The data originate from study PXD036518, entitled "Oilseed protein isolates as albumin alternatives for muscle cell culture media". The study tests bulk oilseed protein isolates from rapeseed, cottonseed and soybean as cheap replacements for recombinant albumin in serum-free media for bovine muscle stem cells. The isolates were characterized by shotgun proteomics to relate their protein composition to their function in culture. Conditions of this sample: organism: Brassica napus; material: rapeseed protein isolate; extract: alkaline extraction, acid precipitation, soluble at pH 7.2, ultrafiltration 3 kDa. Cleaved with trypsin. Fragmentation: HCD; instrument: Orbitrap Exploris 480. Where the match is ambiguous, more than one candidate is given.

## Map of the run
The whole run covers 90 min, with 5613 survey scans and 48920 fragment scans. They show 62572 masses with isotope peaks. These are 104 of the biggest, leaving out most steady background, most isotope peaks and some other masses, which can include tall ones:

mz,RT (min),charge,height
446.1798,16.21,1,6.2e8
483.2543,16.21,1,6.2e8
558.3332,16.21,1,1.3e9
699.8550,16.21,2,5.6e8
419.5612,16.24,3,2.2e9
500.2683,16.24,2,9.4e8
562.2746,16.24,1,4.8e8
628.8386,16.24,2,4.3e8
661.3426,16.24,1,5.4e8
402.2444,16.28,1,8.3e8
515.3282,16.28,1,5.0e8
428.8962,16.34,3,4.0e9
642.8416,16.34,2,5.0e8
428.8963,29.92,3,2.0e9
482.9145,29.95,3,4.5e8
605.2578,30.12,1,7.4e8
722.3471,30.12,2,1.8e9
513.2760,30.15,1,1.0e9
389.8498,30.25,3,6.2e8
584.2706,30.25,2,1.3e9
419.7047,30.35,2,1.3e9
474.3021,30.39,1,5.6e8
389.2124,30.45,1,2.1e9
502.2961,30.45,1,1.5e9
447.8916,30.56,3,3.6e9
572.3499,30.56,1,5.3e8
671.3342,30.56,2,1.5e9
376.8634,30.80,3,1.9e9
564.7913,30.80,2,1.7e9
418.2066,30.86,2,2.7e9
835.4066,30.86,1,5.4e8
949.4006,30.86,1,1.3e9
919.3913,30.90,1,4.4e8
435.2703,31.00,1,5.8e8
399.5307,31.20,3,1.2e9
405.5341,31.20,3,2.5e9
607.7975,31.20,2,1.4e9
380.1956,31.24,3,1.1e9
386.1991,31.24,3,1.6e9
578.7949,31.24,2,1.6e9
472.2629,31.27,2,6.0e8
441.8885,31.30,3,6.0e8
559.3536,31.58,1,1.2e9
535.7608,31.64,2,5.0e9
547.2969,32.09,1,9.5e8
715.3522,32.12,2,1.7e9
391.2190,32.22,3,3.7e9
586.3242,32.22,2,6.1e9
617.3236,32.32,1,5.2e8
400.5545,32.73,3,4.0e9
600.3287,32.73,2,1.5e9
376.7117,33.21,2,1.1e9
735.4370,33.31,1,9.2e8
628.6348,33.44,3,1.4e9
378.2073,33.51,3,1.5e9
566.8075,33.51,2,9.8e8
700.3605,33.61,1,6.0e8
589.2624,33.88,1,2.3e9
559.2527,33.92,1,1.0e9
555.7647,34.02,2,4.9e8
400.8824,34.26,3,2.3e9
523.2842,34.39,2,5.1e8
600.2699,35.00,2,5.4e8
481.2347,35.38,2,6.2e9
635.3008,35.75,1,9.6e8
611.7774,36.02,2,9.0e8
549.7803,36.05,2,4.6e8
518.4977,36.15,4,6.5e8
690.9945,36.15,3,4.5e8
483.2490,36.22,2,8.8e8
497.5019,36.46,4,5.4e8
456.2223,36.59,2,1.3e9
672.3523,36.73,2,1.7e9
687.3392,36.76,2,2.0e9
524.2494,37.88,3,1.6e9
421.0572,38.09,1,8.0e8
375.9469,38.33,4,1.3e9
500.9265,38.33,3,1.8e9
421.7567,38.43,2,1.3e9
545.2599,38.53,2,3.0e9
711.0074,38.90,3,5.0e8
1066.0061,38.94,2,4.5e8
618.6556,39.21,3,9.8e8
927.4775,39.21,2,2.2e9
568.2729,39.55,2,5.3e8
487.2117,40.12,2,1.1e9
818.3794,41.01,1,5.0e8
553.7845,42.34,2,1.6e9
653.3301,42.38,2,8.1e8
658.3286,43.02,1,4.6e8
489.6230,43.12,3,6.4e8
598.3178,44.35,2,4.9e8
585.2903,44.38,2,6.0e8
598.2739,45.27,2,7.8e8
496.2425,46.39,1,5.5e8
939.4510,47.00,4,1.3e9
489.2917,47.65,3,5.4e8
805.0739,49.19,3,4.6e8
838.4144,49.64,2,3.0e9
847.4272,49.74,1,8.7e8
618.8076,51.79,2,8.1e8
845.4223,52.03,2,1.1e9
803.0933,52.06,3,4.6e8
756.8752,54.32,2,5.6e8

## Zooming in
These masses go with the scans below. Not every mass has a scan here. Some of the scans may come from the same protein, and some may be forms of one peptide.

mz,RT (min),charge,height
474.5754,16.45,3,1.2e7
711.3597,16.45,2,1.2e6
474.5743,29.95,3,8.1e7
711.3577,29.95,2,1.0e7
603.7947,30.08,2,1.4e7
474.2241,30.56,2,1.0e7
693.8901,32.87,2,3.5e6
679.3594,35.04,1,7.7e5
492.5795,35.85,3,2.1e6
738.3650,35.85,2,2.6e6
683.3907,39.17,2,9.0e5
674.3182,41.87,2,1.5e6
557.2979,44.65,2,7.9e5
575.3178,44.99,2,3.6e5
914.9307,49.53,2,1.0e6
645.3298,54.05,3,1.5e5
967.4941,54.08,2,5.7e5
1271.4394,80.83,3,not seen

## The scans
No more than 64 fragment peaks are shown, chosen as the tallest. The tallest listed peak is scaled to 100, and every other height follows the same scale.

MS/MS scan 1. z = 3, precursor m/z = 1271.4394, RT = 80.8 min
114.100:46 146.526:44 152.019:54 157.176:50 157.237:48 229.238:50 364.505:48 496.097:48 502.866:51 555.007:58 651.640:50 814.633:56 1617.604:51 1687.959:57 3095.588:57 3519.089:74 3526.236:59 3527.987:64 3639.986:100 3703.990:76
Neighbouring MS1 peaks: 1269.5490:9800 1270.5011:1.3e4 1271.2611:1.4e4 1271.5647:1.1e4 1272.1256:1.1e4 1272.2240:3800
First choice: none found

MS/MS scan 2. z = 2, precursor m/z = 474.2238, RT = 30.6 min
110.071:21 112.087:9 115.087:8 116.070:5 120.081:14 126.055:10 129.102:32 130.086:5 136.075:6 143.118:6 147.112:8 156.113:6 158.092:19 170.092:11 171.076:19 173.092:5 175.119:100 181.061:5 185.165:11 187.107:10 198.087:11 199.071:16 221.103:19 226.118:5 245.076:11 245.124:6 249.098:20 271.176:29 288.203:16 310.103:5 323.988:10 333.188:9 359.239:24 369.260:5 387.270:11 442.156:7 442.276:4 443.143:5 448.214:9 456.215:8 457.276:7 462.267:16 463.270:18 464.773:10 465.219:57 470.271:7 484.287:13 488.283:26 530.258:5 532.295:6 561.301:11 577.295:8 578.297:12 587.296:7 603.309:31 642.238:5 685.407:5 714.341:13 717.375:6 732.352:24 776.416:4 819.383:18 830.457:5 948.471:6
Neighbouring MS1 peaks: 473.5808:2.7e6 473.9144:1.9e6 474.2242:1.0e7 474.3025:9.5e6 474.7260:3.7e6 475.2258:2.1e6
First choice: QSEDEAIR (0.99)
From: histone acetyltransferase (HID58_003446, A0ABQ8EQH7)
Peak labels: 175.119 (y1+), 465.219 (p-H2O++), 603.309 (y5+), 271.176 (y2-NH3+), 488.283 (y4+), 732.352 (y6+), 359.239 (y3+), 158.092 (y1-NH3+), 819.383 (y7+), 288.203 (y2+), 199.071 (b2-NH3+), 714.341 (y6-H2O+), 198.087 (b2-H2O+), 245.076 (internal ED), 112.087 (Imm-R-NH3), 470.271 (y4-H2O+), 442.156 (b4-H2O+), 642.238 (b6-H2O+), 443.143 (b4-NH3+)

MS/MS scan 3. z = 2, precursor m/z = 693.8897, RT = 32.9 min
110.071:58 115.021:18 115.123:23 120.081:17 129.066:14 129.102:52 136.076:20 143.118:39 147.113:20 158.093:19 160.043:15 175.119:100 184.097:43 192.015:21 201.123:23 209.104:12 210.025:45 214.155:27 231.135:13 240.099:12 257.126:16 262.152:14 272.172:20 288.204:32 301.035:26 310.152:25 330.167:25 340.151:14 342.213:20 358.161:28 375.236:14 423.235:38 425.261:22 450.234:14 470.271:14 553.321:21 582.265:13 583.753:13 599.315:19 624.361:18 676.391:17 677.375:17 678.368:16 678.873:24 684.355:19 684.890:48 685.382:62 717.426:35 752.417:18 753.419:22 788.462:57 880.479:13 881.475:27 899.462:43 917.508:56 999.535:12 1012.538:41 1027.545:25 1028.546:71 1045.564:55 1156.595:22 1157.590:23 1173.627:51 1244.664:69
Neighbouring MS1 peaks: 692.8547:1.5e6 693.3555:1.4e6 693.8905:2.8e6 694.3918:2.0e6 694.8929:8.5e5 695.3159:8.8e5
First choice: K(+14.02)AQQEASAALLSR (0.90)
From: UspA domain-containing protein (HID58_044359, A0ABQ8BJ47)
Peak labels: 175.119 (y1+), 1028.546 (y10-NH3+), 1244.664 (y12+), 685.382 (p-NH3++), 788.462 (y8+), 917.508 (y9+), 1045.564 (y10+), 1173.627 (y11+), 684.890 (p-H2O++), 899.462 (b9+), 1012.538 (b10+), 717.426 (y7+), 214.155 (b2+), 1027.545 (y10-H2O+), 201.123 (internal LS), 115.123 (a1+), 1157.590 (y11-NH3+ 13C), 1156.595 (y11-NH3+), 342.213 (b3+), 599.315 (b5+), 158.093 (y1-NH3+), 257.126 (internal QQ), 262.152 (y2+), 470.271 (b4+), 375.236 (y3+), 450.234 (b9++)

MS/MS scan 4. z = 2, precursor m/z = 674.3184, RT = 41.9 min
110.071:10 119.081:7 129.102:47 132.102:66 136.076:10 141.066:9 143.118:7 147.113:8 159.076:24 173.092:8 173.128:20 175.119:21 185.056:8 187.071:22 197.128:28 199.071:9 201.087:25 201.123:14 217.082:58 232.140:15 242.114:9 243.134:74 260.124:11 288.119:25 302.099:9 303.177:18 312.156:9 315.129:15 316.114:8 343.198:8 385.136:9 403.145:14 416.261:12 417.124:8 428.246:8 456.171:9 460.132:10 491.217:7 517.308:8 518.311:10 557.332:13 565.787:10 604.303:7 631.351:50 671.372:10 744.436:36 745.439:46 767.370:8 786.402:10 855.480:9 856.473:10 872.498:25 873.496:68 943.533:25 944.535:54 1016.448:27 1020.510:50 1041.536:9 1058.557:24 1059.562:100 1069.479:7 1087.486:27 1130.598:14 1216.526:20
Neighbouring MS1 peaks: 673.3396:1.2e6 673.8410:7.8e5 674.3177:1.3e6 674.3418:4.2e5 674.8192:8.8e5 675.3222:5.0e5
First choice: VKDTLNDDDAEL (0.99)
From: hypothetical protein (DARMORV10_C05P48830.1, A0A816LR41)
Peak labels: 243.134 (y2-H2O+), 132.102 (y1+), 1016.448 (b9+), 1087.486 (b10+), 1216.526 (b11+), 557.332 (b5+), 786.402 (b7+), 671.372 (b6+), 343.198 (b3+), 1069.479 (b10-H2O+)

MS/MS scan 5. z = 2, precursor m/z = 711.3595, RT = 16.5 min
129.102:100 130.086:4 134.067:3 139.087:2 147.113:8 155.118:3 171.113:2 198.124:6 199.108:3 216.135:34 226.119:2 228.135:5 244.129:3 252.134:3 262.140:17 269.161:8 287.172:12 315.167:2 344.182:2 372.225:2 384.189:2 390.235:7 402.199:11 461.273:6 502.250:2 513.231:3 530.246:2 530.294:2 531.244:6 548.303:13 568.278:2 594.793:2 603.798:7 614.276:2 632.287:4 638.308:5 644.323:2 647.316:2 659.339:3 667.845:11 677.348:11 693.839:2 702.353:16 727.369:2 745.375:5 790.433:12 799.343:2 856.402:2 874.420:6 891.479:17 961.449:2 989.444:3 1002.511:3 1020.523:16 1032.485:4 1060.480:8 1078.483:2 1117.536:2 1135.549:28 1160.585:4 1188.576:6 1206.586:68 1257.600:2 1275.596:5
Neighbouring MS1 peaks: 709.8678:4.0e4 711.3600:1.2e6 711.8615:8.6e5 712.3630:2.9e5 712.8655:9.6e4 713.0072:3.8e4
First choice: SKADETLESAKDK (0.99)
From: hypothetical protein (DARMORV10_C05P48830.1, A0A816LR41)
Peak labels: 129.102 (y1-H2O+), 1206.586 (y11+), 216.135 (b2+), 1135.549 (y10+), 262.140 (y2+), 891.479 (y8+), 1020.523 (y9+), 702.353 (p-H2O++), 548.303 (y5+), 790.433 (y7+), 287.172 (b3+), 677.348 (y6+), 667.845 (y12++), 402.199 (b4+), 147.113 (y1+), 269.161 (b3-H2O+), 390.235 (y3+), 603.798 (y11++), 1188.576 (y11-H2O+), 461.273 (y4+), 198.124 (b2-H2O+), 531.244 (b5+), 874.420 (b8+), 638.308 (b12++), 745.375 (b7+), 1032.485 (b10+), 130.086 (y1-NH3+), 632.287 (b6+), 1160.585 (b11+), 199.108 (b2-NH3+), 659.339 (y6-H2O+), 244.129 (y2-H2O+), 1002.511 (y9-H2O+), 513.231 (b5-H2O+), 594.793 (y11-H2O++), 568.278 (y10++), 961.449 (b9+), 372.225 (y3-H2O+), 1117.536 (y10-H2O+), 1257.600 (b12-H2O+), 315.167 (internal KAD), 384.189 (b4-H2O+), 502.250 (y9-NH3++), 856.402 (b8-H2O+), 614.276 (b6-H2O+), 530.294 (y5-H2O+), 727.369 (b7-H2O+), 344.182 (internal ETL)

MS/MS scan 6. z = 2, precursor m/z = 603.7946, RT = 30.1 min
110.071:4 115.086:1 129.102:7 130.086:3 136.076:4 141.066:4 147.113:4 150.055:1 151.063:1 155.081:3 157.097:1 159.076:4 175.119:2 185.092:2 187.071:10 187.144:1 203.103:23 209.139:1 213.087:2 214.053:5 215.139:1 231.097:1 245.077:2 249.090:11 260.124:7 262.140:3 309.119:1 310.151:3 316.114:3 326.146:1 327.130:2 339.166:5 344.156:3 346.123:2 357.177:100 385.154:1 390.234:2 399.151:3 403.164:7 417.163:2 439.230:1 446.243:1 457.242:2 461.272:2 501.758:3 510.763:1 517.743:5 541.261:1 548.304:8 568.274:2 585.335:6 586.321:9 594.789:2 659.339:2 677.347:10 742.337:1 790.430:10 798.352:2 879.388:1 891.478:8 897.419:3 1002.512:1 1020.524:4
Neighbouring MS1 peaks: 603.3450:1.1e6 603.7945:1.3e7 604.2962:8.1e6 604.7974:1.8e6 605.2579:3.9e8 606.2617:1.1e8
Relative to scan 5, the neutral mass is about 215.13 Da lighter. The peaks in common include that scan's y3+, y4+, y5+, y6+, y7+, y8+, y9+ and y10++. Shifted by that mass: scan 5's b4+ to 187.071 (b2+ here), b5+ to 316.114 (b3+ here), b6+ to 417.163 (b4+ here).
First choice: ADETLESAKDK (0.99)
From: hypothetical protein (DARMORV10_C05P48830.1, A0A816LR41)
Peak labels: 187.071 (b2+), 677.347 (y6+), 790.430 (y7+), 891.478 (y8+), 548.304 (y5+), 129.102 (y1-H2O+), 159.076 (a2+), 147.113 (y1+), 1020.524 (y9+), 501.758 (y9-H2O++), 399.151 (b4-H2O+), 262.140 (y2+), 316.114 (b3+), 130.086 (y1-NH3+), 417.163 (b4+), 594.789 (p-H2O++), 659.339 (y6-H2O+), 568.274 (y10++), 461.272 (y4+), 390.234 (y3+), 346.123 (internal DET), 446.243 (y8++), 510.763 (y9++), 1002.512 (y9-H2O+)

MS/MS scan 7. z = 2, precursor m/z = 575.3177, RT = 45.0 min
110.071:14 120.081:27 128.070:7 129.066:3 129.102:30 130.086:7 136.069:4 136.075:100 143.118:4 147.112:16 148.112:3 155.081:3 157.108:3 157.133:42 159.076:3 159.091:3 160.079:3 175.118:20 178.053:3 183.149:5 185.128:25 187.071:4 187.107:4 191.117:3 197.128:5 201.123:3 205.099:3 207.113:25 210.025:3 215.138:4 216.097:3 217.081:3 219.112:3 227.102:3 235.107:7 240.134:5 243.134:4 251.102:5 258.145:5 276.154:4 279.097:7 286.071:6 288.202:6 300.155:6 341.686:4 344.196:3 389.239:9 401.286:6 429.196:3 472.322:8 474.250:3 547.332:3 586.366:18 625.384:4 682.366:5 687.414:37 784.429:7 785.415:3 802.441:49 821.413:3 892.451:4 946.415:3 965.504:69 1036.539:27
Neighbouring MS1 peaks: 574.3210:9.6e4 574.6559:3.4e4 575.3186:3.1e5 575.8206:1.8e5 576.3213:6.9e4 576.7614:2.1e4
First choice: LAYDTNAIIR (0.99)
From: transaldolase (BnaC05g09650D, A0A078GUB1)
Peak labels: 136.075 (Imm-Y), 965.504 (y8+), 802.441 (y7+), 157.133 (a2+), 687.414 (y6+), 1036.539 (y9+), 207.113 (internal AY-CO), 185.128 (b2+), 175.118 (y1+), 586.366 (y5+), 472.322 (y4+), 279.097 (internal YD), 784.429 (y7-H2O+), 235.107 (internal AY), 401.286 (y3+), 288.202 (y2+), 251.102 (internal YD-CO), 785.415 (y7-NH3+), 474.250 (y8-H2O++), 157.108 (y1-H2O+), 216.097 (internal TN), 217.081 (internal DT)

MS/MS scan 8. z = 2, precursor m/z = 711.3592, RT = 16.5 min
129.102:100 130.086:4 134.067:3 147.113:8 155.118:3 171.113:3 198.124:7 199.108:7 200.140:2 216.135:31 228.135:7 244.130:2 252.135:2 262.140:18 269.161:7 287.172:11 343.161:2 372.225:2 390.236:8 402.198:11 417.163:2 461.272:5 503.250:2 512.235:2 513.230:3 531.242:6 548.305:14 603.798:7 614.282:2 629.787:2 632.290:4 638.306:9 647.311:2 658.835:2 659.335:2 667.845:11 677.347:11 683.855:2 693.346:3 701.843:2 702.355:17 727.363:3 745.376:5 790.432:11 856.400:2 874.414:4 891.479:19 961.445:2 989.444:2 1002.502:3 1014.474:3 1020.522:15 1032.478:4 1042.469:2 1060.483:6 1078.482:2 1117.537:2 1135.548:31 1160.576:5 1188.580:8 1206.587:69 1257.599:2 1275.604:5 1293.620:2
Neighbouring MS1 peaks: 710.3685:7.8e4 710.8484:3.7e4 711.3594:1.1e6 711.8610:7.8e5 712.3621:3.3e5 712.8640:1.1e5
The same precursor as scan 5 and at about the same time. The peaks in common include scan 5's y6+, y7+, y8+, y9+, y10+, y11+, y11++ and y12++.
First choice: SKADETLESAKDK (0.99)
From: hypothetical protein (DARMORV10_C05P48830.1, A0A816LR41)
Peak labels: 129.102 (y1-H2O+), 1206.587 (y11+), 1135.548 (y10+), 216.135 (b2+), 891.479 (y8+), 262.140 (y2+), 702.355 (p-H2O++), 1020.522 (y9+), 548.305 (y5+), 287.172 (b3+), 402.198 (b4+), 677.347 (y6+), 790.432 (y7+), 667.845 (y12++), 638.306 (b12++), 390.236 (y3+), 147.113 (y1+), 1188.580 (y11-H2O+), 198.124 (b2-H2O+), 199.108 (b2-NH3+), 603.798 (y11++), 269.161 (b3-H2O+), 531.242 (b5+), 461.272 (y4+), 1160.576 (b11+), 745.376 (b7+), 1275.604 (b12+), 1032.478 (b10+), 874.414 (b8+), 632.290 (b6+), 130.086 (y1-NH3+), 513.230 (b5-H2O+), 727.363 (b7-H2O+), 1014.474 (b10-H2O+), 659.335 (y6-H2O+), 614.282 (b6-H2O+), 244.130 (y2-H2O+), 200.140 (internal KA), 658.835 (y12-H2O++), 961.445 (b9+), 372.225 (y3-H2O+), 856.400 (b8-H2O+), 1257.599 (b12-H2O+), 1117.537 (y10-H2O+), 503.250 (a5+), 417.163 (internal ADET)

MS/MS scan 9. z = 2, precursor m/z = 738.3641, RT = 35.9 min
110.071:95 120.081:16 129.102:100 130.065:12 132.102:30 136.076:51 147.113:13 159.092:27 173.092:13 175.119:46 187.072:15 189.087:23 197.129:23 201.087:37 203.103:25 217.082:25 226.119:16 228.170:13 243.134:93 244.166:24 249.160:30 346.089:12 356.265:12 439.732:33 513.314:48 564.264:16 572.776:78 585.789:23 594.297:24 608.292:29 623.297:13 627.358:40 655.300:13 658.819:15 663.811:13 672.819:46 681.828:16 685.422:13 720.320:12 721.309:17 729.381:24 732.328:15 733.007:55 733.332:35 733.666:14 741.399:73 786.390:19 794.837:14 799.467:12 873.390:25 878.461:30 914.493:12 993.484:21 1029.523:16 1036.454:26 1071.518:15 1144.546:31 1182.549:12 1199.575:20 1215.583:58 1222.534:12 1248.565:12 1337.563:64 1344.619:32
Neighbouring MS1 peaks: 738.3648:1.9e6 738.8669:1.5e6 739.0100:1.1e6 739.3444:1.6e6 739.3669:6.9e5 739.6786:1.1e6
Relative to scan 4, this peptide measures about 128.09 Da heavier. Recurring here: scan 4's y1+. Shifted by that mass: scan 4's b5+ to 685.422 (b6+ here), b6+ to 799.467 (b7+ here), b7+ to 914.493 (b8+ here), b9+ to 1144.546 (b10+ here), b10+ to 1215.583 (b11+ here).
First choice: KVKDTLNDDDAEL (0.99)
From: hypothetical protein (DARMORV10_C05P48830.1, A0A816LR41)
Peak labels: 243.134 (y2-H2O+), 572.776 (b10++), 1215.583 (b11+), 672.819 (b12++), 1344.619 (b12+), 1144.546 (b10+), 132.102 (y1+), 608.292 (b11++), 1029.523 (b9+), 564.264 (b10-NH3++), 685.422 (b6+), 228.170 (b2+), 663.811 (b12-H2O++), 356.265 (b3+), 1248.565 (y11+), 346.089 (internal DDD), 799.467 (b7+), 914.493 (b8+)

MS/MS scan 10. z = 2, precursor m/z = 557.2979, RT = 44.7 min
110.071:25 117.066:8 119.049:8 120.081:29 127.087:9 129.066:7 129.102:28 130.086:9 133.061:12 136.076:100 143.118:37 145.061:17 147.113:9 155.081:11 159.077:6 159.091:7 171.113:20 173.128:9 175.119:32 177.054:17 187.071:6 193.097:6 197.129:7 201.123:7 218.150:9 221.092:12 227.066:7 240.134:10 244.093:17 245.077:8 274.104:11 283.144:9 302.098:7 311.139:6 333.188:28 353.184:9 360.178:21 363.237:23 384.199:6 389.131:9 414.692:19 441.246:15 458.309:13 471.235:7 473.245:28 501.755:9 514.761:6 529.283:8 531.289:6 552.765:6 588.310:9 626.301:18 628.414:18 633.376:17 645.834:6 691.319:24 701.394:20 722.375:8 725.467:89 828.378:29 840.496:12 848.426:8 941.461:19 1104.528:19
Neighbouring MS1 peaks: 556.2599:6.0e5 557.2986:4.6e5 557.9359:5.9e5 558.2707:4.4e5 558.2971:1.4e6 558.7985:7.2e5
First choice: SGEDPGLALVR (0.99)
From: transaldolase (BnaC05g09650D, A0A078GUB1)
Peak labels: 725.467 (y7+), 175.119 (y1+), 363.237 (y7++), 628.414 (y6+), 145.061 (b2+), 458.309 (y4+), 840.496 (y8+), 274.104 (b3+), 389.131 (b4+), 117.066 (a2+), 302.098 (internal GED)

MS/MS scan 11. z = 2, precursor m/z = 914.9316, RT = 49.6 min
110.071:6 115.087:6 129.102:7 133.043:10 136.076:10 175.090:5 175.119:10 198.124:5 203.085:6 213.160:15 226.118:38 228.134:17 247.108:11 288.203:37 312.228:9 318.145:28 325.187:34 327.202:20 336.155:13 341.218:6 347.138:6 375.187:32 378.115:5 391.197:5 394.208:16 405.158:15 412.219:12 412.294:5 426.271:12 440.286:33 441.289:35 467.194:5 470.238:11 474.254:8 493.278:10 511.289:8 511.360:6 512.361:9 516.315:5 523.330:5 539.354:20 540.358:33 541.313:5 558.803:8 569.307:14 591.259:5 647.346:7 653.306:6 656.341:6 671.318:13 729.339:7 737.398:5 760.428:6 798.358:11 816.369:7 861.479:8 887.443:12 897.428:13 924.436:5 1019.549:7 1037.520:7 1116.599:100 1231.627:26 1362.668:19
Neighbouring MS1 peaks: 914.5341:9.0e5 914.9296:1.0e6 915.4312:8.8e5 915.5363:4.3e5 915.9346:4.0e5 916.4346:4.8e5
First choice: YTAMMDPGTTLTSVNAR (0.99)
From: thioglucosidase (HID58_027146, A0ABQ8CQX0)
Peak labels: 1116.599 (y11+), 318.145 (b3-H2O+), 1231.627 (y12+), 1362.668 (y13+), 336.155 (b3+), 247.108 (b2-H2O+), 136.076 (Imm-Y), 175.119 (y1+), 861.479 (y8+), 558.803 (y11++), 1019.549 (y10+), 647.346 (y6+), 760.428 (y7+), 378.115 (internal MMD), 467.194 (b4+)

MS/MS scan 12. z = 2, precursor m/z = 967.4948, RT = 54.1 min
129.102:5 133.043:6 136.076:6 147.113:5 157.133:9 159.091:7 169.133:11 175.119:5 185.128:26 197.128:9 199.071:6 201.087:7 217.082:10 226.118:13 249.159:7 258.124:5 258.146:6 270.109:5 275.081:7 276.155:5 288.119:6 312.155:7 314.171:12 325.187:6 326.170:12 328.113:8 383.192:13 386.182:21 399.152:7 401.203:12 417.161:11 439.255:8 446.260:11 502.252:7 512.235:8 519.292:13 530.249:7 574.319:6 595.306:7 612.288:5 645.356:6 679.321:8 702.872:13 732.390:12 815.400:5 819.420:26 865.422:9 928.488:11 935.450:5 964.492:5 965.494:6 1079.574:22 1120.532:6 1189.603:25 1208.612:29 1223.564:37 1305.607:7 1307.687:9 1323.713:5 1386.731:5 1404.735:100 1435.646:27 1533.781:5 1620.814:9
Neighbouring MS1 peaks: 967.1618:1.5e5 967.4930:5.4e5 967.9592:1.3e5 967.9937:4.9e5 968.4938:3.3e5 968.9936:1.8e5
First choice: IAESEPVELFSSAQGIEK (0.99)
From: histone acetyltransferase (HID58_003446, A0ABQ8EQH7)
Peak labels: 1404.735 (y13+), 1208.612 (y11+), 819.420 (y8+), 185.128 (b2+), 1079.574 (y10+), 702.872 (y13++), 383.192 (b4-H2O+), 314.171 (b3+), 326.170 (internal EPV), 401.203 (b4+), 732.390 (y7+), 446.260 (y4+), 417.161 (internal AESE), 169.133 (internal PV-CO), 217.082 (internal ES), 1307.687 (y12+), 1620.814 (y15+), 157.133 (a2+), 197.128 (internal PV), 512.235 (b5-H2O+), 439.255 (internal PVEL), 530.249 (b5+), 201.087 (internal AE), 502.252 (a5+), 258.146 (y2-H2O+), 574.319 (y5+), 199.071 (internal ES-H2O), 645.356 (y6+), 288.119 (internal AES), 129.102 (y1-H2O+), 270.109 (internal AES-H2O), 1386.731 (y13-H2O+), 276.155 (y2+), 147.113 (y1+), 1533.781 (y14+)
Further peaks fit a co-eluting peptide: WAQLPDPGEQYPTFER (2+), giving 175.119 (y1+), 258.124 (b2+), 386.182 (b3+), 865.422 (b8+), 1223.564 (y10+), 1435.646 (y12+)

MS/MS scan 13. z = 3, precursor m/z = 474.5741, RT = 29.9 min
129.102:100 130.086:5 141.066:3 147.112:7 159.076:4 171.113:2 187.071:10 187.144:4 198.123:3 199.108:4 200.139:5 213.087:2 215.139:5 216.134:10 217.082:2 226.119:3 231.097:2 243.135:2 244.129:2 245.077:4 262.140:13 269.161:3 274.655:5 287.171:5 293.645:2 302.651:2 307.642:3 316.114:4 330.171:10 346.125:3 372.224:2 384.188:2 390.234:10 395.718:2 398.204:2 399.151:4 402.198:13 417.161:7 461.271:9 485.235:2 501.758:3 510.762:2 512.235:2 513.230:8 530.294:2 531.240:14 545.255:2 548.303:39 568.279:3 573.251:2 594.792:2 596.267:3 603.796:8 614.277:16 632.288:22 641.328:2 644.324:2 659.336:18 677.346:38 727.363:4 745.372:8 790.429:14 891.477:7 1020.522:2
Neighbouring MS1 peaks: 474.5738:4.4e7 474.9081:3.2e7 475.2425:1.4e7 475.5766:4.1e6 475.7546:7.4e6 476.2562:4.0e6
Same neutral mass as scan 8, at another charge, but 13 min later. The peaks in common include that scan's y3+, y4+, y5+, y6+, y7+, y8+, y9+ and y11++.
First choice: SKADETLESAKDK (0.99)
From: hypothetical protein (DARMORV10_C05P48830.1, A0A816LR41)
Peak labels: 129.102 (y1-H2O+), 548.303 (y5+), 677.346 (y6+), 632.288 (b6+), 659.336 (y6-H2O+), 614.277 (b6-H2O+), 531.240 (b5+), 790.429 (y7+), 402.198 (b4+), 262.140 (y2+), 187.071 (internal AD), 216.134 (b2+), 390.234 (y3+), 330.171 (y6-H2O++), 461.271 (y4+), 513.230 (b5-H2O+), 603.796 (y11++), 745.372 (b7+), 891.477 (y8+), 147.112 (y1+), 417.161 (internal ADET), 200.139 (internal KA), 130.086 (y1-NH3+), 215.139 (internal TL), 274.655 (y5++), 287.171 (b3+), 159.076 (internal SA), 187.144 (internal TL-CO), 199.108 (b2-NH3+), 316.114 (internal ADE), 245.077 (internal DE), 727.363 (b7-H2O+), 198.123 (b2-H2O+), 307.642 (b6-H2O++), 346.125 (internal DET), 141.066 (internal SA-H2O), 269.161 (b3-H2O+), 501.758 (y9-H2O++), 568.279 (y10++), 594.792 (y11-H2O++), 1020.522 (y9+), 244.129 (y2-H2O+), 243.135 (internal LE), 372.224 (y3-H2O+), 217.082 (internal ES), 530.294 (y5-H2O+), 213.087 (internal ET-H2O), 510.762 (y9++), 384.188 (b4-H2O+), 231.097 (internal ET), 395.718 (y7++)

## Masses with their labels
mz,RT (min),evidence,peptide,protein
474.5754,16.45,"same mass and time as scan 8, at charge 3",SKADETLESAKDK,hypothetical protein (A0A816LR41)
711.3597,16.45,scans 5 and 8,SKADETLESAKDK,hypothetical protein (A0A816LR41)
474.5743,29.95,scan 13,SKADETLESAKDK,hypothetical protein (A0A816LR41)
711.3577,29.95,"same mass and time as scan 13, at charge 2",SKADETLESAKDK,hypothetical protein (A0A816LR41)
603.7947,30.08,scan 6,ADETLESAKDK,hypothetical protein (A0A816LR41)
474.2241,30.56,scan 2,QSEDEAIR,histone acetyltransferase (A0ABQ8EQH7)
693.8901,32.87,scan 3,K(+14.02)AQQEASAALLSR,UspA domain-containing protein (A0ABQ8BJ47)
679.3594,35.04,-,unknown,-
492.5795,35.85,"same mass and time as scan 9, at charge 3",KVKDTLNDDDAEL,hypothetical protein (A0A816LR41)
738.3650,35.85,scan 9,KVKDTLNDDDAEL,hypothetical protein (A0A816LR41)
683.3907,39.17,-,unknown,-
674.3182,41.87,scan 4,VKDTLNDDDAEL,hypothetical protein (A0A816LR41)
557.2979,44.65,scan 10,SGEDPGLALVR,transaldolase (A0A078GUB1)
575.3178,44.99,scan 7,LAYDTNAIIR,transaldolase (A0A078GUB1)
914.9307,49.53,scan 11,YTAMMDPGTTLTSVNAR,thioglucosidase (A0ABQ8CQX0)
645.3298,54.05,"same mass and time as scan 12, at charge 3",IAESEPVELFSSAQGIEK,histone acetyltransferase (A0ABQ8EQH7)
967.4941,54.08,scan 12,IAESEPVELFSSAQGIEK,histone acetyltransferase (A0ABQ8EQH7)
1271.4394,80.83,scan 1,unknown,-

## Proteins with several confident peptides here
- Scans 2 and 12: 2 peptides of histone acetyltransferase (HID58_003446, A0ABQ8EQH7). These scans cover residues 17-24 and 38-55 of its 1783 residues.
- Scans 4, 5, 6, 8, 9 and 13: 4 peptides of hypothetical protein (DARMORV10_C05P48830.1, A0A816LR41). These scans cover residues 247-259 and 284-296 of its 296 residues.
- Scans 7 and 10: 2 peptides of transaldolase (BnaC05g09650D, A0A078GUB1). These scans cover residues 236-245 and 336-346 of its 471 residues.